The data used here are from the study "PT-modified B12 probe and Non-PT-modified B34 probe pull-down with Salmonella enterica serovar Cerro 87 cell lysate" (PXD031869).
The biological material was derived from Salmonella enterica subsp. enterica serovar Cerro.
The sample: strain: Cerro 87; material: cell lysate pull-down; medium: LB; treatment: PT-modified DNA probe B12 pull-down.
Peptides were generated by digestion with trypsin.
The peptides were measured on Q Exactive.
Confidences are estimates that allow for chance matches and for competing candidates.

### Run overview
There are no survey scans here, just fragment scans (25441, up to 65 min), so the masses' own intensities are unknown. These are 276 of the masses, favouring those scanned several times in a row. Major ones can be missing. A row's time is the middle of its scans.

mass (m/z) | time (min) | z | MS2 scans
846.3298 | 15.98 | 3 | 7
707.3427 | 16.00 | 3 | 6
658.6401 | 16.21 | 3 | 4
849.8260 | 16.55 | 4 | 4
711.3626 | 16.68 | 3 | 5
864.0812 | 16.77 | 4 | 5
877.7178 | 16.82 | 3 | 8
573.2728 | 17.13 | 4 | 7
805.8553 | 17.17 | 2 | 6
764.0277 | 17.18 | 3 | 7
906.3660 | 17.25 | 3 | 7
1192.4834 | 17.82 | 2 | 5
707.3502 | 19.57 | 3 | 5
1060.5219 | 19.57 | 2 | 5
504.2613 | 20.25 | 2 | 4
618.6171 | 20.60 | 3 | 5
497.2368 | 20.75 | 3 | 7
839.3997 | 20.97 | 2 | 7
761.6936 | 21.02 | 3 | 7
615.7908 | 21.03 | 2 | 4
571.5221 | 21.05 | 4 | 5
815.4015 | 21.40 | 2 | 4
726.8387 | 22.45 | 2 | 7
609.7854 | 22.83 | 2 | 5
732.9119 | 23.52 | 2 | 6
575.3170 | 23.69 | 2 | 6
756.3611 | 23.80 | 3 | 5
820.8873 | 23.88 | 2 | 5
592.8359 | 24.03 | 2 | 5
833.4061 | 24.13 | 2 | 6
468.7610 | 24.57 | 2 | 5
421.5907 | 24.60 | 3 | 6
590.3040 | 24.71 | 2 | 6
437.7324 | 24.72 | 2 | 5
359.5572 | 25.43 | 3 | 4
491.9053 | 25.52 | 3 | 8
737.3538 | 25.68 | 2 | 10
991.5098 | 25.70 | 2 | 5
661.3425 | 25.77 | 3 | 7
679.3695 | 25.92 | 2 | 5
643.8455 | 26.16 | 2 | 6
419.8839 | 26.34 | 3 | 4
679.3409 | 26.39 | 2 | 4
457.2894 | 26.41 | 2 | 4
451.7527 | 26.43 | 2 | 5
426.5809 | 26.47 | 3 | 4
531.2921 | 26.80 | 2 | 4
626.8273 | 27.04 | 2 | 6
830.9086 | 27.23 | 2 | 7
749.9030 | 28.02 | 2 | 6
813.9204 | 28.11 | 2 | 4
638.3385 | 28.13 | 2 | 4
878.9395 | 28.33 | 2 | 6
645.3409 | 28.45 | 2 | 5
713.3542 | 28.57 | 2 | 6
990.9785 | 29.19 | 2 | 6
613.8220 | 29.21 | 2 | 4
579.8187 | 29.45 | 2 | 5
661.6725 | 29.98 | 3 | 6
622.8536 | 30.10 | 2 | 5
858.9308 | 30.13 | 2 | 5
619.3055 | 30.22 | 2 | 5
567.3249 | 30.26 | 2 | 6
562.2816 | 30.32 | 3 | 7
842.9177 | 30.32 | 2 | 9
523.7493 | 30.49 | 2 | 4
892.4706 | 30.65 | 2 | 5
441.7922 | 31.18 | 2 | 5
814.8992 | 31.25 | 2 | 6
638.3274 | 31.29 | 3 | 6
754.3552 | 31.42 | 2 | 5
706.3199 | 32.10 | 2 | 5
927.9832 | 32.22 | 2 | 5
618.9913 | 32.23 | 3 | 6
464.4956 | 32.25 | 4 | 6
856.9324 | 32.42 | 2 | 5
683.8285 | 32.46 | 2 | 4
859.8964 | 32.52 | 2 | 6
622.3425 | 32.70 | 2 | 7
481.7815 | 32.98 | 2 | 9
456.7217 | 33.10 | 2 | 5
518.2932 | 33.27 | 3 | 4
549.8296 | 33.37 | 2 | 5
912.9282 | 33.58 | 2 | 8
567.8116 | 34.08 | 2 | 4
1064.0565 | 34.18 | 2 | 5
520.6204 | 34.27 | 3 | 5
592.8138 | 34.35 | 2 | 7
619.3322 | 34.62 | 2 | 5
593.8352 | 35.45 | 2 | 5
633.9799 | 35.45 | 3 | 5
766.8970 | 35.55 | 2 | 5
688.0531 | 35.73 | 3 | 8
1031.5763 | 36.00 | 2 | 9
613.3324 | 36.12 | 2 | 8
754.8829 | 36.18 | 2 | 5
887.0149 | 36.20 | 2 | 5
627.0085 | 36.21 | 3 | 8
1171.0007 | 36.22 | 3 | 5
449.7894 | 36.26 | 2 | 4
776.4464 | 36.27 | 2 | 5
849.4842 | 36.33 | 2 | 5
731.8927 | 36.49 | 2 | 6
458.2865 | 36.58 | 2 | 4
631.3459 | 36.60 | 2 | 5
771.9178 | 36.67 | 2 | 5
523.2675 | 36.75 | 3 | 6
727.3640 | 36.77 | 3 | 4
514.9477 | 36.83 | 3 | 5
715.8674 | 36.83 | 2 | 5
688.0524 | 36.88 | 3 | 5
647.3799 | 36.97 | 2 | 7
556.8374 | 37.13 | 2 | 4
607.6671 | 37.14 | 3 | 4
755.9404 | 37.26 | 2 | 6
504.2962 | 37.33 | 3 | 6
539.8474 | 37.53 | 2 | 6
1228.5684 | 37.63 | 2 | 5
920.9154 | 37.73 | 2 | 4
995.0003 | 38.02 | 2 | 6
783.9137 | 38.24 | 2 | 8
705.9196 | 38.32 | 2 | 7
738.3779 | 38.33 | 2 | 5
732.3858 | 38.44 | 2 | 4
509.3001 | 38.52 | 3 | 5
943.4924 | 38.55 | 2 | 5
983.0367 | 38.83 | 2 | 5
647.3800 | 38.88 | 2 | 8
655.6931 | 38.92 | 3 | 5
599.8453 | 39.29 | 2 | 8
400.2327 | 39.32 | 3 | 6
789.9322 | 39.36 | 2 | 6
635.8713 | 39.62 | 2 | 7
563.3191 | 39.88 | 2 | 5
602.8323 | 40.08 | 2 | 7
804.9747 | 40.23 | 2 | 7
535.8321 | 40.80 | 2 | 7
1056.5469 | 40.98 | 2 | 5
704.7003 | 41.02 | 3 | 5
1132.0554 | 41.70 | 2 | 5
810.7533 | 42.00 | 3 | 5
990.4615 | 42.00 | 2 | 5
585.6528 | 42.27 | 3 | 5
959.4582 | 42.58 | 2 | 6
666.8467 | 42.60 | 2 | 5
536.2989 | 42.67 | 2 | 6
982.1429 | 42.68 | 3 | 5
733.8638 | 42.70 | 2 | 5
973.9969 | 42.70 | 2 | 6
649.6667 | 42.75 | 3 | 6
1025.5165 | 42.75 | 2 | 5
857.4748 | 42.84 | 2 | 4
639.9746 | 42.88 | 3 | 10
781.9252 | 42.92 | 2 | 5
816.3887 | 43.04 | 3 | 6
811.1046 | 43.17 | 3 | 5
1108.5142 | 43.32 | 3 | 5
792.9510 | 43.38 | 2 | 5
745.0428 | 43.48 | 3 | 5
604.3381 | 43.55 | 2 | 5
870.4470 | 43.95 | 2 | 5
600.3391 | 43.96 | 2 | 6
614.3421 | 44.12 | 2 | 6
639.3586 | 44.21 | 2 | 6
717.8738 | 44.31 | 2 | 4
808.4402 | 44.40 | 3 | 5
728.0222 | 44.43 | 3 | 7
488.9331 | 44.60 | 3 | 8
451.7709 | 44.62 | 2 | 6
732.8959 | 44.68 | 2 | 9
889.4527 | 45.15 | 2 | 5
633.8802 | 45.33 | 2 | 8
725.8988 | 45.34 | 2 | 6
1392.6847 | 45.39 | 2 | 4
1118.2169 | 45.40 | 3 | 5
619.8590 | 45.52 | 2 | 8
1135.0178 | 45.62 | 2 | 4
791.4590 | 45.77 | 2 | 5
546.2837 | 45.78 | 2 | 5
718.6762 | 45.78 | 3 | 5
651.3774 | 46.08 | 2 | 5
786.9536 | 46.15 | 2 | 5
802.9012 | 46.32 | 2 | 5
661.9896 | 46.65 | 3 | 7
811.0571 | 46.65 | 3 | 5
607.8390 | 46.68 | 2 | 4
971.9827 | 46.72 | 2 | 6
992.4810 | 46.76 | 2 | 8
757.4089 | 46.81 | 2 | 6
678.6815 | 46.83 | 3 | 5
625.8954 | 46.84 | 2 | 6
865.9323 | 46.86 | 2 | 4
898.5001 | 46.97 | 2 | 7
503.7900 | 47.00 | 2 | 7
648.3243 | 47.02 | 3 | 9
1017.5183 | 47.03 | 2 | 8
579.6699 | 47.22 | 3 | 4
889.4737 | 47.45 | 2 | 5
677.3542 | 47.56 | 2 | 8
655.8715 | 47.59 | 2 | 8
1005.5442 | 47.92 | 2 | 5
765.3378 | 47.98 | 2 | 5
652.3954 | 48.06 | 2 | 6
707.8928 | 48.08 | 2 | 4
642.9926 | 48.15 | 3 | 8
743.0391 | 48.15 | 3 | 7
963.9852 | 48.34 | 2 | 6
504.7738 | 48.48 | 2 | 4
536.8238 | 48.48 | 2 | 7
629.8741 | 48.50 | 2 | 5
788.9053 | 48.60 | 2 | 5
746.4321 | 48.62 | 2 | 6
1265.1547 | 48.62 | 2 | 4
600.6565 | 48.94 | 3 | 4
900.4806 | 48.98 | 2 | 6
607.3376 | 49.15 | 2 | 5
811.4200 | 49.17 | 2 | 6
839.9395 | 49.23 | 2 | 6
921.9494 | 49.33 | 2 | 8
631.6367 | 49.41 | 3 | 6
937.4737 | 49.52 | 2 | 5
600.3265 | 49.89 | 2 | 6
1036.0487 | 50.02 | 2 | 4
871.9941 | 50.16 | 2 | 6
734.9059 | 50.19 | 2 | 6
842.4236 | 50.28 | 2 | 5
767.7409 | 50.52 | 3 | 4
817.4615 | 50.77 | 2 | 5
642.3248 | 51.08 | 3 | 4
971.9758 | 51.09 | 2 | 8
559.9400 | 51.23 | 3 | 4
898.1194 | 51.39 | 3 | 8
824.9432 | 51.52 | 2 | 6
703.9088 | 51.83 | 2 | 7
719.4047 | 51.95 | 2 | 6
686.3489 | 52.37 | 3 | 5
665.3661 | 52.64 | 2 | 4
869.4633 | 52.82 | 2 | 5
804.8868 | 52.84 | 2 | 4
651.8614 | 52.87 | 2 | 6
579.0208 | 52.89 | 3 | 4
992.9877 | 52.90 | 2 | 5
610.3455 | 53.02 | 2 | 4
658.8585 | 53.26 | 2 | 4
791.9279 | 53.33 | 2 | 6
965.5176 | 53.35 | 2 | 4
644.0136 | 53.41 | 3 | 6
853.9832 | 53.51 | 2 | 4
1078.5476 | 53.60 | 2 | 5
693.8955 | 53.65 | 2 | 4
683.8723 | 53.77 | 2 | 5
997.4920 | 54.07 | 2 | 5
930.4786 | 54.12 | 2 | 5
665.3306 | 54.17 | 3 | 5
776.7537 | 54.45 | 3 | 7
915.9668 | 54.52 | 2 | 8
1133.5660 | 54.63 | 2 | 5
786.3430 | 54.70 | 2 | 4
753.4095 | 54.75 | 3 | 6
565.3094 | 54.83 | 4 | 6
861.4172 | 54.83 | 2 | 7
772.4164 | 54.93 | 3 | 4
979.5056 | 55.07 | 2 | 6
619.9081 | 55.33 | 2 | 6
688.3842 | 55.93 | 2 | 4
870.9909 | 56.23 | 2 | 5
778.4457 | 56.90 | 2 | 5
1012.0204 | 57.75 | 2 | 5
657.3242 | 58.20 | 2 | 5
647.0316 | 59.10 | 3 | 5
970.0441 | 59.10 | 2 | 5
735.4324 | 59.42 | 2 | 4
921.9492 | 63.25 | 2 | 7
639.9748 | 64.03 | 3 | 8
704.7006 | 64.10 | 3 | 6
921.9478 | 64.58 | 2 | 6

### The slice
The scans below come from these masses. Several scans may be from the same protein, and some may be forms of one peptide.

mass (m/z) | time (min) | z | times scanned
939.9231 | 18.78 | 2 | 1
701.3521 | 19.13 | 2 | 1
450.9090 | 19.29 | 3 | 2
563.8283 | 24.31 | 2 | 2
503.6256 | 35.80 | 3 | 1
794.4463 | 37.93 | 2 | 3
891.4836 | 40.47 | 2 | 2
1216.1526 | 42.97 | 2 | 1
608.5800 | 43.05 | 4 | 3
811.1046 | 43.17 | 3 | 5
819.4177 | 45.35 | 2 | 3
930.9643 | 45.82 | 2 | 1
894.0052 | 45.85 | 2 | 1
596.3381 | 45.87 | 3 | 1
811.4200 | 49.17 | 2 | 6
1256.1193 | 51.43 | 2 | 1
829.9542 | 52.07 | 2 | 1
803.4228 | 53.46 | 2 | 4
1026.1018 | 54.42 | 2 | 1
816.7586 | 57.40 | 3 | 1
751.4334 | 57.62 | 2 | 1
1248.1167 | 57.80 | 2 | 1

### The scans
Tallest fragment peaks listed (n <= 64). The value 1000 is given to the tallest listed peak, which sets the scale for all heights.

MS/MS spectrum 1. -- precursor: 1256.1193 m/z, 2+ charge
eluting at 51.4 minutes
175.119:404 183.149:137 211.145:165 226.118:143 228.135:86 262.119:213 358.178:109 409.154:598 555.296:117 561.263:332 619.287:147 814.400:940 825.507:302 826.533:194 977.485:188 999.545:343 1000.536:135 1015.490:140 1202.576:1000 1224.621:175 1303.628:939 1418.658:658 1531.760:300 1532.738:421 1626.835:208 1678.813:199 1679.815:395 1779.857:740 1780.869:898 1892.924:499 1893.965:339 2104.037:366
Assigned peaks:
y1: 175.119
int(PI-28): 183.149
int(PI): 211.145
int(PGA): 226.118
int(VGA): 228.135
b2: 262.119
int(M[Oxidation]PI): 358.178
b3: 409.154
b5-64: 555.296
y5: 561.263
b5: 619.287
y8: 814.400
y12: 1202.576
y13: 1303.628
y14: 1418.658
y16: 1678.813
b15-18: 1679.815
y17: 1779.857
y17 13C: 1780.869
y18: 1892.924
First choice: FNM[Oxidation]PIITFIDTPGAYPGVGAEER, 0.99

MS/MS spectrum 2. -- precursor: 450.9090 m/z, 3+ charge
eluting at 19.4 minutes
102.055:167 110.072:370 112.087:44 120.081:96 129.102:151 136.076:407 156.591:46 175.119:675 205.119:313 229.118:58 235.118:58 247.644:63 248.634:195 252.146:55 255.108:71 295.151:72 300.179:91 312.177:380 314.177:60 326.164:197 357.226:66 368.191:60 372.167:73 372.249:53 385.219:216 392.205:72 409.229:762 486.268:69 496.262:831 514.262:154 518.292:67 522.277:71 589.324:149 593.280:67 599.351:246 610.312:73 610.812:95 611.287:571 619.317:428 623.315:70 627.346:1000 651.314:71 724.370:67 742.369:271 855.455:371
Assigned peaks:
immonium E: 102.055
immonium H: 110.072
immonium R-17: 112.087
y2(2+): 156.591
y1: 175.119
y3(2+): 205.119
b2: 229.118
int(PH): 235.118
y4(2+): 248.634
y2-17: 295.151
y2: 312.177
b5(2+): 314.177
a3: 357.226
b3-17: 368.191
b3: 385.219
y3-17: 392.205
y3: 409.229
y4: 496.262
int(DRIE): 514.262
y5-18: 593.280
a5: 599.351
b5-17: 610.312
y5: 611.287
y10(2+): 619.317
b5: 627.346
y6: 724.370
b7: 855.455
First choice: IDRIEIDSPHR, 0.99

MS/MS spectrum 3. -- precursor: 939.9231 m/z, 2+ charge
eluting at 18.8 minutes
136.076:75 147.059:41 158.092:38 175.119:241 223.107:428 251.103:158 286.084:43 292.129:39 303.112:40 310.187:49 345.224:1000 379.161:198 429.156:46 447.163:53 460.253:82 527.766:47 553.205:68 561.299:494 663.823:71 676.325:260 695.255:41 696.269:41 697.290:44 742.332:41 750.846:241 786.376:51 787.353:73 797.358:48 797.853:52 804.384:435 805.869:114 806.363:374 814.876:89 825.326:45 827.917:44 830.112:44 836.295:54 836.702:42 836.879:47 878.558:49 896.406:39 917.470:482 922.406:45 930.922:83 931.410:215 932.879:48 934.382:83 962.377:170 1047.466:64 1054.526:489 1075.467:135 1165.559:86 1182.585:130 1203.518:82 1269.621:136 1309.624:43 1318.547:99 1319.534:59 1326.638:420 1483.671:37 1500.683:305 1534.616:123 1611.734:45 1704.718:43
Assigned peaks:
y1-17: 158.092
y1: 175.119
y5: 561.299
y6: 676.325
y8-18: 786.376
y8-17: 787.353
y8: 804.384
y9: 917.470
p-18(2+): 930.922
p-17(2+): 931.410
a8: 934.382
b8: 962.377
a9: 1047.466
b9: 1075.467
b11: 1203.518
b12: 1318.547
b16: 1704.718
First choice: EWSAPMEMLAGDGSELR, 0.90

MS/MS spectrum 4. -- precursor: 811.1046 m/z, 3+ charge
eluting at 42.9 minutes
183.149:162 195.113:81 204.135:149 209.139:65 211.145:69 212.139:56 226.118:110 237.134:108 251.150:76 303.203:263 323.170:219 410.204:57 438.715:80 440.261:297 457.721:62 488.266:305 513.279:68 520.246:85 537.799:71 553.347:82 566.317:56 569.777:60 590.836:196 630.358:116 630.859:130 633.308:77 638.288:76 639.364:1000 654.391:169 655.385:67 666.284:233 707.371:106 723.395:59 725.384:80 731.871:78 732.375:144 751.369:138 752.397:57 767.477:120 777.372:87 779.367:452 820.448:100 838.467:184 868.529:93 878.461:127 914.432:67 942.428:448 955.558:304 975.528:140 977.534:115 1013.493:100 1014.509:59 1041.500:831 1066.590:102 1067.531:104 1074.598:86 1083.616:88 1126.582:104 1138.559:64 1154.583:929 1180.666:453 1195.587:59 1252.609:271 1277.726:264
Assigned peaks:
int(LP-28): 183.149
int(PP): 195.113
y2: 204.135
int(HV-28): 209.139
int(LP): 211.145
int(PQ): 226.118
int(HV): 237.134
int(HL): 251.150
y3: 303.203
int(PPQ): 323.170
int(PPQS): 410.204
y4: 440.261
int(HLYV): 513.279
y5: 553.347
y11(2+): 590.836
y12-18(2+): 630.358
y12-18(2+) 13C: 630.859
a7: 638.288
y12(2+): 639.364
y6: 654.391
b7: 666.284
a8: 751.369
y7: 767.477
b8: 779.367
y8: 868.529
a9: 914.432
b9: 942.428
y9: 955.558
b10: 1041.500
y10-17: 1066.590
y10: 1083.616
a11: 1126.582
b11: 1154.583
y11: 1180.666
y12: 1277.726
First choice: GDDGLAHLYVLPPQSTLTIHVGK, 0.99

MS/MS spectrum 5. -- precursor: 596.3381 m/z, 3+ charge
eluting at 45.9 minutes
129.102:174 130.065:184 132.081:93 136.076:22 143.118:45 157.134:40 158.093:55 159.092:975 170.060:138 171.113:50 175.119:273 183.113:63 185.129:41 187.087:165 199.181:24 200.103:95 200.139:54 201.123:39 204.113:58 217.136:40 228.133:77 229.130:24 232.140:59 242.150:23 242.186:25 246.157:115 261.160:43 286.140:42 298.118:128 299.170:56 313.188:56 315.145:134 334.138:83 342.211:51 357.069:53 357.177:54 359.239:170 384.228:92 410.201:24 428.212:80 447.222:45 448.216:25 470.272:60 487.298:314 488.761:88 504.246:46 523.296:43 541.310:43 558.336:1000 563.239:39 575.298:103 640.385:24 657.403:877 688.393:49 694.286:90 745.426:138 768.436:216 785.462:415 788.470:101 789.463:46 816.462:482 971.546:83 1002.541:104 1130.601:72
Assigned peaks:
int(LG-28): 143.118
int(LA-28): 157.134
y1-17: 158.093
immonium W: 159.092
int(LG): 171.113
y1: 175.119
int(LA): 185.129
int(AQ): 200.103
int(QV-28): 200.139
int(QV): 228.133
y2-17: 229.130
int(QL): 242.150
b2: 242.186
y2: 246.157
int(IF): 261.160
int(DLG): 286.140
int(QVA): 299.170
int(AQL): 313.188
int(WQ): 315.145
int(FAD): 334.138
y3-17: 342.211
int(ADLG): 357.177
y3: 359.239
int(IFAD): 447.222
y4-17: 470.272
y4: 487.298
y5-17: 541.310
y5: 558.336
y6: 657.403
b7: 745.426
y7-17: 768.436
y7: 785.462
a8: 788.470
b8: 816.462
y8: 971.546
b9: 1002.541
b10: 1130.601
First choice: KIFADLGAWQVAQLAR, 0.99

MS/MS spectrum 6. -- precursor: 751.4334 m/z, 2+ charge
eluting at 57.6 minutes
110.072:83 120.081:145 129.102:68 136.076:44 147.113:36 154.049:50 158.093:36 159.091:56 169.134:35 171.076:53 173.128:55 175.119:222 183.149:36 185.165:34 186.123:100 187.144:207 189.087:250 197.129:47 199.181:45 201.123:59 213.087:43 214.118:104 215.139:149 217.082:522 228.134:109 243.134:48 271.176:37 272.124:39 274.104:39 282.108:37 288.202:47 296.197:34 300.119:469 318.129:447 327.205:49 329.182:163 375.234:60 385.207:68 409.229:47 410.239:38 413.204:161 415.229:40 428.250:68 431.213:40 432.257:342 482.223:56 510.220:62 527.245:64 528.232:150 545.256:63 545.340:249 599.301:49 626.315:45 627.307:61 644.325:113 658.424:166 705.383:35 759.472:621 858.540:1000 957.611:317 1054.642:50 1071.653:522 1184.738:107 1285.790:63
Assigned peaks:
y1-17: 158.093
int(VT-28): 173.128
y1: 175.119
int(NV-28): 186.123
int(TL-28): 187.144
a2: 189.087
int(TL-18): 197.129
int(VT): 201.123
int(NV): 214.118
int(TL): 215.139
b2: 217.082
int(LN): 228.134
y2-17: 271.176
y2: 288.202
b3-18: 300.119
b3: 318.129
int(LNV): 327.205
int(TLN): 329.182
y3: 375.234
b4-18: 413.204
y4-17: 415.229
int(TLNV): 428.250
b4: 431.213
y4: 432.257
b5-18: 527.245
b5-17: 528.232
b5: 545.256
y5: 545.340
b6-18: 626.315
b6: 644.325
y6: 658.424
y7: 759.472
y8: 858.540
y9: 957.611
y10: 1071.653
y11: 1184.738
y12: 1285.790
First choice: SETLNVVTLLGSLR, 0.99

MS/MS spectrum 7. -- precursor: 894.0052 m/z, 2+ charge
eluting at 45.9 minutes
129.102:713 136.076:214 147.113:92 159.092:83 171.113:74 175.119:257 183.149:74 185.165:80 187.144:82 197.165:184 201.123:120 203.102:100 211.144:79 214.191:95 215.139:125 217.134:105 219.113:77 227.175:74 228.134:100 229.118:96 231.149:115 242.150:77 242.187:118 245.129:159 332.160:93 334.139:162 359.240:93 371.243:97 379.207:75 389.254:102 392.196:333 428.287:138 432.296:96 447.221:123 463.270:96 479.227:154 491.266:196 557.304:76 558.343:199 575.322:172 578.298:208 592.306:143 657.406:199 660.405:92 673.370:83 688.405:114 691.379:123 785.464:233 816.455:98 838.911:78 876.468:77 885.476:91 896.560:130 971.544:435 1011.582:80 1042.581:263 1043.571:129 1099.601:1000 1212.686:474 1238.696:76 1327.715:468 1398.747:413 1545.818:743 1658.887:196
The same neutral mass as scan 5, at another charge and at about the same time. Recurring here: that scan's b2, b8, y1, y3, y6, y7 and y8.
Assigned peaks:
immonium W: 159.092
int(LG): 171.113
y1: 175.119
int(DL-28): 201.123
a2: 214.191
int(FA): 219.113
int(QV): 228.134
int(DL): 229.118
int(QL): 242.150
b2: 242.187
int(FAD): 334.139
y3: 359.240
b3-18: 371.243
b3: 389.254
b5-18: 557.304
b5: 575.322
y6: 657.406
a6: 660.405
b6: 688.405
y7: 785.464
b8: 816.455
y8: 971.544
y9: 1042.581
y10: 1099.601
y11: 1212.686
y12: 1327.715
y13: 1398.747
y14: 1545.818
First choice: KIFADLGAWQVAQLAR, 0.99

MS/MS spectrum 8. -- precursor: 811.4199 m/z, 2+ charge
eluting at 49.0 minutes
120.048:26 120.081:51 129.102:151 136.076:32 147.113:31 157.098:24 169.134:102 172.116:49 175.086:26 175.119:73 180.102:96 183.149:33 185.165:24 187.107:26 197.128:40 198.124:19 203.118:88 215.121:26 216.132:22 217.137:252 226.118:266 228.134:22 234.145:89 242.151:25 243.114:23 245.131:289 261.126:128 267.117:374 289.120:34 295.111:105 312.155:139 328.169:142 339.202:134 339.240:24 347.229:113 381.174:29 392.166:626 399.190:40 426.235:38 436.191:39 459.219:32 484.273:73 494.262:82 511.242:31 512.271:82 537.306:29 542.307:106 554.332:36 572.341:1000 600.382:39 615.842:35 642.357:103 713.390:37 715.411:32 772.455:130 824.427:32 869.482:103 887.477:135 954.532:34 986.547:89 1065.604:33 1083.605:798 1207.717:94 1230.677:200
Assigned peaks:
a1: 120.048
immonium F: 120.081
y1-18: 129.102
y1: 147.113
b2-64: 197.128
int(PQ-28): 198.124
y2-18: 216.132
int(LM-28): 217.137
int(PQ): 226.118
y2: 234.145
int(QL): 242.151
b2-18: 243.114
int(LM): 245.131
b2: 261.126
int(PVD): 312.155
b3-64: 328.169
int(LPQ): 339.202
y3: 347.229
b3: 392.166
int(PVDS): 399.190
int(SLPQ): 426.235
int(PVDSL): 512.271
y10(2+): 542.307
y5-18: 554.332
y5: 572.341
y11(2+): 615.842
y7: 772.455
y8-18: 869.482
y8: 887.477
y9: 986.547
y10-18: 1065.604
y10: 1083.605
y11: 1230.677
First choice: M[Oxidation]LMFPVDSLPQLSK, 0.55; alternatively MLM[Oxidation]FPVDSLPQLSK, 0.45
The peaks do not settle the modification site.

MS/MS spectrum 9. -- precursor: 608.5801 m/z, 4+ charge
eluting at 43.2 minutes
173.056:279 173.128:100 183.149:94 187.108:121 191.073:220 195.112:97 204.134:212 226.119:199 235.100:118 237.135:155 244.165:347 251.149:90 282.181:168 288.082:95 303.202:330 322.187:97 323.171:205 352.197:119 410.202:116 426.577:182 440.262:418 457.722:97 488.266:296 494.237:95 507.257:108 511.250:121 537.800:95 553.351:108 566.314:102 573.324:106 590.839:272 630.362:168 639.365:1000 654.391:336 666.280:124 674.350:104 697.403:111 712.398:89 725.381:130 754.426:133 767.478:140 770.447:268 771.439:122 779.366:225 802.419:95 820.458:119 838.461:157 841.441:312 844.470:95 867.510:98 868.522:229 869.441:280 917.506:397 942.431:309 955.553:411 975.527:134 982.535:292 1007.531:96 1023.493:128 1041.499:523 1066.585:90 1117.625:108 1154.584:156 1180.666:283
The same neutral mass as scan 4, at another charge and at about the same time. The peaks in common include that scan's y5, y6, y7, y8, y9, y11, y11(2+) and y12(2+).
Assigned peaks:
b2: 173.056
y2-17: 187.108
int(PP): 195.112
y2: 204.134
int(PQ): 226.119
int(HV): 237.135
int(HL): 251.149
b3: 288.082
y3: 303.202
int(LAH): 322.187
int(PPQ): 323.171
int(TIH): 352.197
int(PPQS): 410.202
y12(3+): 426.577
y4: 440.262
int(PPQST): 511.250
y5: 553.351
y11(2+): 590.839
y12-18(2+): 630.362
y12(2+): 639.365
y6: 654.391
b7: 666.280
y7: 767.478
b8: 779.366
y8: 868.522
b9: 942.431
y9: 955.553
b10-18: 1023.493
b10: 1041.499
y10-17: 1066.585
b11: 1154.584
y11: 1180.666
First choice: GDDGLAHLYVLPPQSTLTIHVGK, 0.99

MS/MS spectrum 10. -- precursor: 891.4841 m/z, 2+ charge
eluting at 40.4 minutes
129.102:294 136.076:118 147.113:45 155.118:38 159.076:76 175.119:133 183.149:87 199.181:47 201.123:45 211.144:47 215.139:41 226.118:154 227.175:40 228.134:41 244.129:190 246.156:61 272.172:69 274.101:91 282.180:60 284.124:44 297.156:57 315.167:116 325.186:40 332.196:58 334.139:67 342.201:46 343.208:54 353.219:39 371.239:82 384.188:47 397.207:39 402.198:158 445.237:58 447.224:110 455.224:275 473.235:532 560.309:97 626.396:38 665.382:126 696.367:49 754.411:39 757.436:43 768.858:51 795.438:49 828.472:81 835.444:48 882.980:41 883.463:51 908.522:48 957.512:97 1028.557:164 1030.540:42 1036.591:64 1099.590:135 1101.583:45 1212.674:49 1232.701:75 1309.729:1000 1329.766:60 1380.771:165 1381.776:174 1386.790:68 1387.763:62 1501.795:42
Assigned peaks:
b2: 159.076
y1: 175.119
int(PL-28): 183.149
int(II-28): 199.181
int(PL): 211.144
int(II): 227.175
int(DK): 244.129
y2: 272.172
b3: 274.101
int(APL): 282.180
int(ADK): 315.167
y3: 343.208
int(APLA): 353.219
b4-18: 384.188
b4: 402.198
a5: 445.237
b5-18: 455.224
b5: 473.235
y6: 626.396
b8: 754.411
y7: 757.436
y8: 828.472
p-17(2+): 882.980
y9: 957.512
y10: 1028.557
y11: 1099.590
y12: 1212.674
y13: 1309.729
y14: 1380.771
y14 13C: 1381.776
First choice: SADKAPLAAEAMGIIAPR, 0.99

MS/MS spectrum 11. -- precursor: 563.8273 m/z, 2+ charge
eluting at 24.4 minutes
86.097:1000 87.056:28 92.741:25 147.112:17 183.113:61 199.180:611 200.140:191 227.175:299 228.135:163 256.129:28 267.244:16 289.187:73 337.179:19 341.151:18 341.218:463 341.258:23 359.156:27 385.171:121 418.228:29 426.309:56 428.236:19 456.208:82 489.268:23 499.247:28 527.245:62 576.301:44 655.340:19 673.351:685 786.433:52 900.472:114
Assigned peaks:
immonium L/I: 86.097
immonium N: 87.056
y1: 147.112
a2: 199.180
y2-18: 200.140
b2: 227.175
int(IN): 228.135
int(PSA): 256.129
y3: 289.187
y7(2+): 337.179
b3: 341.218
int(SAEA): 359.156
int(PSAE): 385.171
y4: 418.228
int(PSAEA): 456.208
y5: 489.268
int(PSAEAA): 527.245
y6: 576.301
y7-18: 655.340
y7: 673.351
y8: 786.433
y9: 900.472
First choice: IINIPSAEAAK, 0.99

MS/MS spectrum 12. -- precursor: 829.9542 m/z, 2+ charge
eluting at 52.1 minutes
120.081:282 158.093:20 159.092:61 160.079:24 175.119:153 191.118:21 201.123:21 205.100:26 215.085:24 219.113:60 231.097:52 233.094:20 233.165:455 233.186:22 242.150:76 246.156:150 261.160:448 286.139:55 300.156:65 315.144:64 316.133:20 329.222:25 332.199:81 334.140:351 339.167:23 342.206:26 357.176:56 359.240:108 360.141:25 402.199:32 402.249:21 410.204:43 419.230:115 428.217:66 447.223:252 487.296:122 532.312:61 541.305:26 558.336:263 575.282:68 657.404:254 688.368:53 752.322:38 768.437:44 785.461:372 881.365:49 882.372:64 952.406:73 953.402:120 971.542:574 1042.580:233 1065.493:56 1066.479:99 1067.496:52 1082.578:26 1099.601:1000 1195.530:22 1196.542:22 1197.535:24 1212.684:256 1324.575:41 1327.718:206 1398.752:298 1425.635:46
Relative to scan 5, this peptide measures about 128.10 Da lighter. Recurring here: scan 5's y1, y2, y3, y4, y5, y6, y7 and y8. Moved by the same mass: scan 5's b8 to 688.368 (b7 here).
Assigned peaks:
immonium F: 120.081
y1-17: 158.093
immonium W: 159.092
y1: 175.119
int(FA-28): 191.118
int(FA): 219.113
a2: 233.165
int(QL): 242.150
y2: 246.156
b2: 261.160
int(DLG): 286.139
int(ADL): 300.156
int(WQ): 315.144
b3: 332.199
int(FAD): 334.140
int(ADLG): 357.176
y3: 359.240
a4: 419.230
b4: 447.223
y4: 487.296
y5-17: 541.305
y5: 558.336
y6: 657.404
b7: 688.368
y7-17: 768.437
y7: 785.461
y8: 971.542
y9: 1042.580
y10-17: 1082.578
y10: 1099.601
y11: 1212.684
y12: 1327.718
y13: 1398.752
First choice: IFADLGAWQVAQLAR, 0.99

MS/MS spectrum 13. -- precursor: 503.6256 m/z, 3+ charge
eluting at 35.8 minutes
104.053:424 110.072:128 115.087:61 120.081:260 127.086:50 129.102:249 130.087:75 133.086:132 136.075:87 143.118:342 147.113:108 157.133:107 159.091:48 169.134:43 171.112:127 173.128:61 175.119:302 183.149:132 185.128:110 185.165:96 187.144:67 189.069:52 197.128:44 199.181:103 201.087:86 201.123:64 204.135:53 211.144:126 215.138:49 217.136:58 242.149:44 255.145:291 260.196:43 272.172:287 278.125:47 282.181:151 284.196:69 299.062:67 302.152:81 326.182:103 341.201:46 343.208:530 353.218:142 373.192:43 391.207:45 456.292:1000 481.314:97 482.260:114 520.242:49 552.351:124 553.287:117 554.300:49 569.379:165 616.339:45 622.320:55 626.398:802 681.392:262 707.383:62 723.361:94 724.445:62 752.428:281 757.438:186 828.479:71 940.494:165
Compared with scan 10, the neutral mass is about 273.10 Da lighter. Shared peaks include scan 10's y1, y2, y3, y6, y7 and y8. Shifted by that mass: scan 10's b8 to 481.314 (b5 here).
Assigned peaks:
immonium M: 104.053
int(GI-28): 143.118
int(LA-28): 157.133
int(GI): 171.112
y1: 175.119
int(PL-28): 183.149
int(LA): 185.128
int(MG): 189.069
b4-17(2+): 197.128
int(AE): 201.087
int(PL): 211.144
y2-17: 255.145
y2: 272.172
int(APL): 282.181
int(GII): 284.196
int(MGI): 302.152
y3-17: 326.182
b7(2+): 341.201
y3: 343.208
int(APLA): 353.218
int(AMGI): 373.192
y4: 456.292
b5: 481.314
int(PLAAE): 482.260
b6: 552.351
y5: 569.379
y6: 626.398
b7: 681.392
b8: 752.428
y7: 757.438
y8: 828.479
b10: 940.494
First choice: KAPLAAEAMGIIAPR, 0.99

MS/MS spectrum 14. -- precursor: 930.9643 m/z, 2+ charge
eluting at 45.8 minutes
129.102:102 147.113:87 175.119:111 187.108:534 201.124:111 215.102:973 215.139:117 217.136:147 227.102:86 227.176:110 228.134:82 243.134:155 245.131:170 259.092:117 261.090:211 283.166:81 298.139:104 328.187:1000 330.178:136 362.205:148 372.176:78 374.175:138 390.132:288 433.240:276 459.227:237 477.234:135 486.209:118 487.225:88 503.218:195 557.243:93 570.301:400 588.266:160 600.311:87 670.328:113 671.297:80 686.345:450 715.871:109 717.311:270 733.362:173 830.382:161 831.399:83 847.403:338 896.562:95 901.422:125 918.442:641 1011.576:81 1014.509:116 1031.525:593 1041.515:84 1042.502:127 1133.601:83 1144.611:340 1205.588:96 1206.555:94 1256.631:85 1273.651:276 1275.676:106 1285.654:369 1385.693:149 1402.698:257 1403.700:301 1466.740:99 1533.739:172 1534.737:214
Assigned peaks:
y1-18: 129.102
y1: 147.113
a2: 187.108
b2: 215.102
int(EI-28): 215.139
int(LM-28): 217.136
int(II): 227.176
int(EI): 243.134
int(LM): 245.131
int(EE): 259.092
int(ME): 261.090
b3: 328.187
y3: 362.205
int(EEI): 372.176
int(LME): 374.175
int(MEE): 390.132
y4: 433.240
b4: 459.227
int(ANYH): 486.209
int(LMEE): 503.218
y5: 570.301
b5: 588.266
b6: 717.311
y6: 733.362
y7: 847.403
y8-17: 901.422
y8: 918.442
b9: 1014.509
y9: 1031.525
y10: 1144.611
y11-17: 1256.631
y11: 1273.651
y12: 1402.698
y12 13C: 1403.700
y13: 1533.739
y13 13C: 1534.737
First choice: DVLMEEIIANYHANTK, 0.99

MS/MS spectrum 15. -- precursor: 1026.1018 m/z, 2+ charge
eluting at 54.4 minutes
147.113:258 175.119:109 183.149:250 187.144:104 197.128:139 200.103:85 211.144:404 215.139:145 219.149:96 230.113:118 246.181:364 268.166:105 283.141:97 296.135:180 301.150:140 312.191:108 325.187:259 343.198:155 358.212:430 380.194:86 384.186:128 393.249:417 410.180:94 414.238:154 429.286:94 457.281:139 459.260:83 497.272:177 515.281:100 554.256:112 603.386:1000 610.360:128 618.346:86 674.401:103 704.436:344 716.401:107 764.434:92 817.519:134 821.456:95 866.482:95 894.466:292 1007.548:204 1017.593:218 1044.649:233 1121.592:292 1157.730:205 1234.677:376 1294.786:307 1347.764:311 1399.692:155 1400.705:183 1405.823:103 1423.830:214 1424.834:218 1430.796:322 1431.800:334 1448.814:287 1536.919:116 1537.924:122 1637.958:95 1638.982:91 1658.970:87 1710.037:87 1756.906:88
Assigned peaks: no assignments
First choice: no reliable match

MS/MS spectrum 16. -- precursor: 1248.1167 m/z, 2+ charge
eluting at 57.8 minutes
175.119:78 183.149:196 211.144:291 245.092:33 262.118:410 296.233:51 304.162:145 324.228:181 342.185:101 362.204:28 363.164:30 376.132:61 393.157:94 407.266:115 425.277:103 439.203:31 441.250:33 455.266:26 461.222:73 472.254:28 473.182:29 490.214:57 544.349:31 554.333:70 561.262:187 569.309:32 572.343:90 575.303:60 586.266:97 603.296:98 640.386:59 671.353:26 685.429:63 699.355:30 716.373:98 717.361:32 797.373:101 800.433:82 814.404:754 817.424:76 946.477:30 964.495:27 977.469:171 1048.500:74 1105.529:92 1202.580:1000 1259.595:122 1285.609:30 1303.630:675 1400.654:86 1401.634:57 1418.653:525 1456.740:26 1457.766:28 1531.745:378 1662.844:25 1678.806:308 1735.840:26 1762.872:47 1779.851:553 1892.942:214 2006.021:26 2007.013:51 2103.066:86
Compared with scan 1, the neutral mass is about 16.01 Da lighter. Recurring here: scan 1's y5, y8, y12, y13, y14, y16, y17 and y18. Shifted by that mass: that scan's b3 to 393.157, b5 to 603.296.
Assigned peaks:
y1: 175.119
int(PI-28): 183.149
int(PI): 211.144
b2-17: 245.092
b2: 262.118
y2: 304.162
int(PII): 324.228
int(MPI): 342.185
int(ITF): 362.204
b3-17: 376.132
b3: 393.157
int(PIIT): 425.277
int(MPII): 455.266
b4-17: 473.182
b4: 490.214
y5: 561.262
int(PIITF): 572.343
a5: 575.303
b5-17: 586.266
b5: 603.296
int(PIITFI): 685.429
b6-17: 699.355
b6: 716.373
y8-17: 797.373
y8: 814.404
b7: 817.424
b8-18: 946.477
b8: 964.495
y9: 977.469
y10: 1048.500
y11: 1105.529
y12: 1202.580
y13-18: 1285.609
y13: 1303.630
y14-18: 1400.654
y14-17: 1401.634
y14: 1418.653
y15: 1531.745
y16: 1678.806
y17: 1779.851
y18: 1892.942
y19: 2006.021
y19 13C: 2007.013
y20: 2103.066
First choice: FNMPIITFIDTPGAYPGVGAEER, 0.99

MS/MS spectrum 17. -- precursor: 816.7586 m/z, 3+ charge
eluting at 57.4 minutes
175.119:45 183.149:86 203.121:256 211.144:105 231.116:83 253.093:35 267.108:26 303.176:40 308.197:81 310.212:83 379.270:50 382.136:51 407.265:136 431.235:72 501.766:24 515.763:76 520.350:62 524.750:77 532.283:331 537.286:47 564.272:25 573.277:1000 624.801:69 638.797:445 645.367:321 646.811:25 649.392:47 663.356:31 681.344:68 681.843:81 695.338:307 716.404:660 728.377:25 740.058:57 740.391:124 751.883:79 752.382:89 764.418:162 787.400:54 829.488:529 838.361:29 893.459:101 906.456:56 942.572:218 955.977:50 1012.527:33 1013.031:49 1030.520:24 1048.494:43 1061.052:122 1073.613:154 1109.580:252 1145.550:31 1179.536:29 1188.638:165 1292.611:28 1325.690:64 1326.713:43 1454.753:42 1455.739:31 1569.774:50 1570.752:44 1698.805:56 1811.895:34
Assigned peaks:
y1: 175.119
int(PL-28): 183.149
a2: 203.121
int(PL): 211.144
b2: 231.116
int(HD): 253.093
int(EH): 267.108
y3: 303.176
int(PPL): 308.197
int(PLV): 310.212
int(DEH): 382.136
int(PPLV): 407.265
y4: 431.235
int(PPLVI): 520.350
y5: 532.283
y6: 645.367
int(PPLVIE): 649.392
y12(2+): 663.356
y7: 716.404
y20(3+): 740.058
y20(3+) 13C: 740.391
y8: 829.488
y16(2+): 906.456
y9: 942.572
y17(2+): 955.977
y18(2+): 1012.527
y18(2+) 13C: 1013.031
y19(2+): 1061.052
y10: 1073.613
y20(2+): 1109.580
y11: 1188.638
y12: 1325.690
y13: 1454.753
y14: 1569.774
y15: 1698.805
y16: 1811.895
First choice: VMPPLVIEDEHDMLLAITQAGR, 0.99

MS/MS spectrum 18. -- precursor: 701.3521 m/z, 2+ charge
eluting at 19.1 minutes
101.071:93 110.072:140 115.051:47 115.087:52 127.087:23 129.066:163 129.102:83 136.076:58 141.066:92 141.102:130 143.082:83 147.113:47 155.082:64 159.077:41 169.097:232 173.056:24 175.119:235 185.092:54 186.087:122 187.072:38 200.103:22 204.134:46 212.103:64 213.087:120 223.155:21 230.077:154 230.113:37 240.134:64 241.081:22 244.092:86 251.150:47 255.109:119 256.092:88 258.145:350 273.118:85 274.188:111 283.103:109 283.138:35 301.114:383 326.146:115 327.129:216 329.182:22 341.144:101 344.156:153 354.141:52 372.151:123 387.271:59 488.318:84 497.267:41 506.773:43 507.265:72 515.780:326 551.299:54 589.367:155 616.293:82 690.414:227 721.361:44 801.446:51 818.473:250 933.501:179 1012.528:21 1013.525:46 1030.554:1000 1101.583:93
Assigned peaks:
a2: 101.071
int(GG): 115.051
b2: 129.066
int(AP-28): 141.102
int(DA-28): 159.077
int(AP): 169.097
int(GD): 173.056
y1: 175.119
int(PD-28): 185.092
b3: 186.087
int(DA): 187.072
int(QT-18): 212.103
int(PD): 213.087
int(GGD): 230.077
int(QT): 230.113
int(DQ): 244.092
a4: 273.118
y2: 274.188
b4-18: 283.103
b4: 301.114
int(PDQ): 341.144
a5: 344.156
b5-18: 354.141
b5: 372.151
y3: 387.271
y4: 488.318
y9-18(2+): 506.773
y9-17(2+): 507.265
y9(2+): 515.780
y10(2+): 551.299
y5: 589.367
y6: 690.414
y7-17: 801.446
y7: 818.473
y8: 933.501
y9-17: 1013.525
y9: 1030.554
y10: 1101.583
First choice: AGGDAPDQTTTIVR, 0.99

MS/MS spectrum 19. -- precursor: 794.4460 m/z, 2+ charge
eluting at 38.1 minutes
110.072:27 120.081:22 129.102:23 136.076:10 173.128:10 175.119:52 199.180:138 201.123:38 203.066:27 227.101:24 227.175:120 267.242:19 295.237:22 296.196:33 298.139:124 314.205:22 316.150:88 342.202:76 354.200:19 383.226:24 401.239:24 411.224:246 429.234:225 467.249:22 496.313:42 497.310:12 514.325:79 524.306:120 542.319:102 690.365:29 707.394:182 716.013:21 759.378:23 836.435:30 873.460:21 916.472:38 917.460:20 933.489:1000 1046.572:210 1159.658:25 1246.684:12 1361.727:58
Assigned peaks:
immonium H: 110.072
int(SI-28): 173.128
y1: 175.119
a2: 199.180
int(SI): 201.123
int(DS): 203.066
int(PE): 227.101
b2: 227.175
int(IDS-18): 298.139
a3: 314.205
int(IDS): 316.150
b3: 342.202
y7(2+): 354.200
a4: 401.239
b4-18: 411.224
b4: 429.234
y9(2+): 467.249
a5: 514.325
b5-18: 524.306
b5: 542.319
y7-17: 690.365
y7: 707.394
y8: 836.435
y9: 933.489
y10: 1046.572
y11: 1159.658
y12: 1246.684
y13: 1361.727
First choice: LIDSIIPEPLGGAHR, 0.99

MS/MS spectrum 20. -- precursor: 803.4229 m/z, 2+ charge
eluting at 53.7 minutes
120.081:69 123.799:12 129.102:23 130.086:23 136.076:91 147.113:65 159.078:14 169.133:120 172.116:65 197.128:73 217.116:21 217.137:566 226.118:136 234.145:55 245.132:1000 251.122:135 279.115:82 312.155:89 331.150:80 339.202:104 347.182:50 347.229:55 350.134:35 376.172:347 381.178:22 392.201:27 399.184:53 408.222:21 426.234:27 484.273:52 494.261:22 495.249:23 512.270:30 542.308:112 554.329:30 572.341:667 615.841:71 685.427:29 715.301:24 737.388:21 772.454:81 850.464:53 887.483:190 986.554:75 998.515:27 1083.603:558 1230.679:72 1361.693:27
Assigned peaks:
immonium F: 120.081
y1-18: 129.102
y1-17: 130.086
y1: 147.113
int(PV-28): 169.133
int(PV): 197.128
y2-17: 217.116
a2: 217.137
int(PQ): 226.118
y2: 234.145
b2: 245.132
int(MF-28): 251.122
int(MF): 279.115
int(PVD): 312.155
int(LPQ): 339.202
y3: 347.229
b3: 376.172
int(LMF): 392.201
int(SLPQ): 426.234
int(PVDSL): 512.270
y10(2+): 542.308
y5-18: 554.329
y5: 572.341
y11(2+): 615.841
y6: 685.427
y7: 772.454
y8: 887.483
y9: 986.554
y10: 1083.603
y11: 1230.679
First choice: MLMFPVDSLPQLSK, 0.99

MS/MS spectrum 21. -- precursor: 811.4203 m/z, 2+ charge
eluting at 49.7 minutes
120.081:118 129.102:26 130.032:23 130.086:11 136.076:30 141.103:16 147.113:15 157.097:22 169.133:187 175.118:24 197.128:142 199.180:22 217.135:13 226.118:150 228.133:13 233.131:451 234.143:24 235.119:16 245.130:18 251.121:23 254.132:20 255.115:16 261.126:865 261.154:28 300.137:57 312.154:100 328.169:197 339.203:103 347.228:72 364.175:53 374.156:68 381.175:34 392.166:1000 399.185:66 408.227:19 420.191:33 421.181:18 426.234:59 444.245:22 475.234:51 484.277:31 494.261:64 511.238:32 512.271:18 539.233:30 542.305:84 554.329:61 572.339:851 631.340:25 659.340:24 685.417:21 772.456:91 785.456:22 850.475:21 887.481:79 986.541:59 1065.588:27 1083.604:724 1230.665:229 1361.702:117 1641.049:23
Relative to scan 20, the neutral mass is about 15.99 Da heavier. The peaks in common include that scan's y5, y6, y7, y8, y9, y10, y10(2+) and y11. Shifted by that mass: scan 20's b2 to 261.126, b3 to 392.166.
Assigned peaks:
immonium F: 120.081
y1-18: 129.102
y1-17: 130.086
y1: 147.113
b2-64: 197.128
int(LM-28): 217.135
int(PQ): 226.118
a2: 233.131
y2: 234.143
int(LM): 245.130
b2: 261.126
int(PVD): 312.154
b3-64: 328.169
int(LPQ): 339.203
y3: 347.228
a3: 364.175
b3-18: 374.156
b3: 392.166
int(PVDS): 399.185
int(SLPQ): 426.234
y8(2+): 444.245
b4-64: 475.234
a4: 511.238
int(PVDSL): 512.271
b4: 539.233
y10(2+): 542.305
y5-18: 554.329
y5: 572.339
y6: 685.417
y7: 772.456
y8: 887.481
y9: 986.541
y10-18: 1065.588
y10: 1083.604
y11: 1230.665
y12: 1361.702
First choice: M[Oxidation]LMFPVDSLPQLSK, 0.99

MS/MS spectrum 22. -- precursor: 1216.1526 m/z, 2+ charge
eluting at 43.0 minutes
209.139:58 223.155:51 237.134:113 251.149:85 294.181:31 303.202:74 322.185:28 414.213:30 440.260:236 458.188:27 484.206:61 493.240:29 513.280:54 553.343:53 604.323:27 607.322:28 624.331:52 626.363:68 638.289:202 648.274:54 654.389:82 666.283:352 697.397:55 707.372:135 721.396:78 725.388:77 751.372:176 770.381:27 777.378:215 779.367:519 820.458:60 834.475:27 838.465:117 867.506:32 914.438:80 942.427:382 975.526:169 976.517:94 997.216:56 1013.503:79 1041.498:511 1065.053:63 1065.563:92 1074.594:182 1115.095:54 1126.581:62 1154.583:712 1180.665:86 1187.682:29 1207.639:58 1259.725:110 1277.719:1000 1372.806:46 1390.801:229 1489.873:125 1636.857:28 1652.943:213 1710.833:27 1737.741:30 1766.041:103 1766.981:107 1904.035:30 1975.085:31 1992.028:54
Same neutral mass as scan 9, in a different charge state and at about the same time. Recurring here: scan 9's b9, b10, b11, y3, y4, y5, y6 and y11.
Assigned peaks:
int(HV-28): 209.139
int(HL-28): 223.155
int(HV): 237.134
int(HL): 251.149
y3: 303.202
int(LAH): 322.185
int(HLY): 414.213
y4: 440.260
b5: 458.188
int(HLYV): 513.280
y5: 553.343
int(PPQSTL): 624.331
a7: 638.289
b7-18: 648.274
y6: 654.389
b7: 666.283
a8: 751.372
b8: 779.367
a9: 914.438
b9: 942.427
a10: 1013.503
b10: 1041.498
b20(2+): 1065.053
b20(2+) 13C: 1065.563
a11: 1126.581
b11: 1154.583
y11: 1180.665
p-17(2+): 1207.639
y12: 1277.719
y13: 1390.801
y14: 1489.873
y15: 1652.943
b19: 1992.028
First choice: GDDGLAHLYVLPPQSTLTIHVGK, 0.99

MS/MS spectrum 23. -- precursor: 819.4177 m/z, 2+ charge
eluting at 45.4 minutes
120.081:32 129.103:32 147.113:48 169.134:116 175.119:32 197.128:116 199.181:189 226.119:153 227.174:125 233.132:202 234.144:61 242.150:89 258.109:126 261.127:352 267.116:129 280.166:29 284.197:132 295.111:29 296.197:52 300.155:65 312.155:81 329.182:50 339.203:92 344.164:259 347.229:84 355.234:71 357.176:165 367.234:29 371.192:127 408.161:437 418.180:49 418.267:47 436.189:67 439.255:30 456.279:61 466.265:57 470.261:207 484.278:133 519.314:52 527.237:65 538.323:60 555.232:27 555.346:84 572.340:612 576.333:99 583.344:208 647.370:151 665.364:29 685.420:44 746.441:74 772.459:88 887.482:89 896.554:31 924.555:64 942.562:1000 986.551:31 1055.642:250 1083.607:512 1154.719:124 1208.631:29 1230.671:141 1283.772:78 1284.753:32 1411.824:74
Compared with scan 21, this peptide measures about 15.99 Da heavier. Shared peaks include that scan's y3, y5, y6, y7, y8, y9, y10 and y11. Shifted by that mass: scan 21's b3 to 408.161, b4 to 555.232.
Assigned peaks:
immonium F: 120.081
y1-18: 129.103
y1: 147.113
b2-64: 197.128
a2: 233.132
y2: 234.144
b2: 261.127
int(PVD): 312.155
int(QLS): 329.182
int(LPQ): 339.203
b3-64: 344.164
y3: 347.229
b3: 408.161
a4: 527.237
b4: 555.232
y5: 572.340
y6: 685.420
y7: 772.459
y8: 887.482
y9: 986.551
y10: 1083.607
y11: 1230.671
First choice: M[Oxidation]LM[Oxidation]FPVDSLPQLSK, 0.99
Another precursor seems to contribute: LLGAEVIPVVAGTGTLK (2+), giving b2 227.174, b3 284.197, b4 355.234, y4 418.267, b5 484.278, y5 519.314, y6 576.333, b6 583.344, y7 647.370, y8 746.441, y10 942.562, y11 1055.642, y12 1154.719, y15 1411.824

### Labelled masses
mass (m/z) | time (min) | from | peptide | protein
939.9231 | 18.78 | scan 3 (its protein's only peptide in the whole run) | EWSAPMEMLAGDGSELR | DUF927 domain-containing protein (A0A7Z1Q4G2) (rests on one peptide)
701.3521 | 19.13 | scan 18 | AGGDAPDQTTTIVR | pta
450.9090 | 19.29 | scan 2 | IDRIEIDSPHR | parC
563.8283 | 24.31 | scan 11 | IINIPSAEAAK | parC
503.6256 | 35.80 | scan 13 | KAPLAAEAMGIIAPR | accA
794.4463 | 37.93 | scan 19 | LIDSIIPEPLGGAHR | accA
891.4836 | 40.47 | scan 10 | SADKAPLAAEAMGIIAPR | accA
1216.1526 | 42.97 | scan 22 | GDDGLAHLYVLPPQSTLTIHVGK | parC
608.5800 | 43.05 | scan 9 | GDDGLAHLYVLPPQSTLTIHVGK | parC
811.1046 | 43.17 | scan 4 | GDDGLAHLYVLPPQSTLTIHVGK | parC
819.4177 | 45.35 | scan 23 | M[Oxidation]LM[Oxidation]FPVDSLPQLSK | parC
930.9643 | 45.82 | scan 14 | DVLMEEIIANYHANTK | pta
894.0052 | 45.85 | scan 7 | KIFADLGAWQVAQLAR | accA
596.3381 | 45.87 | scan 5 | KIFADLGAWQVAQLAR | accA
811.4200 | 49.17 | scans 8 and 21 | M[Oxidation]LMFPVDSLPQLSK | parC
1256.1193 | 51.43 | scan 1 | FNM[Oxidation]PIITFIDTPGAYPGVGAEER | accA
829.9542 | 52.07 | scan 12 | IFADLGAWQVAQLAR | accA
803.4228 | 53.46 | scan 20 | MLMFPVDSLPQLSK | parC
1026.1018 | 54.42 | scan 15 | no label | -
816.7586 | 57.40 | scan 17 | VMPPLVIEDEHDMLLAITQAGR | parC
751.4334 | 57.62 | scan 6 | SETLNVVTLLGSLR | Quinone reductase (A0A2T9Q441)
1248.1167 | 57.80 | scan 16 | FNMPIITFIDTPGAYPGVGAEER | accA

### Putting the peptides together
- Scans 1, 5, 7, 10, 12, 13, 16 and 19: 6 peptides of Acetyl-coenzyme A carboxylase carboxyl transferase subunit alpha (accA, P0A1C3). These scans cover residues 53-68, 153-175, 240-257 and 263-277 of its 319 residues.
- Scans 2, 4, 8, 9, 11, 17, 20, 21, 22 and 23: 5 peptides of DNA topoisomerase 4 subunit A (parC, A0A2T9QBA7). These scans cover residues 630-665, 671-704 and 734-744 of its 752 residues.
- Scans 14 and 18: 2 peptides of Phosphate acetyltransferase (pta, Q8ZND6). These scans cover residues 45-58 and 84-99 of its 714 residues.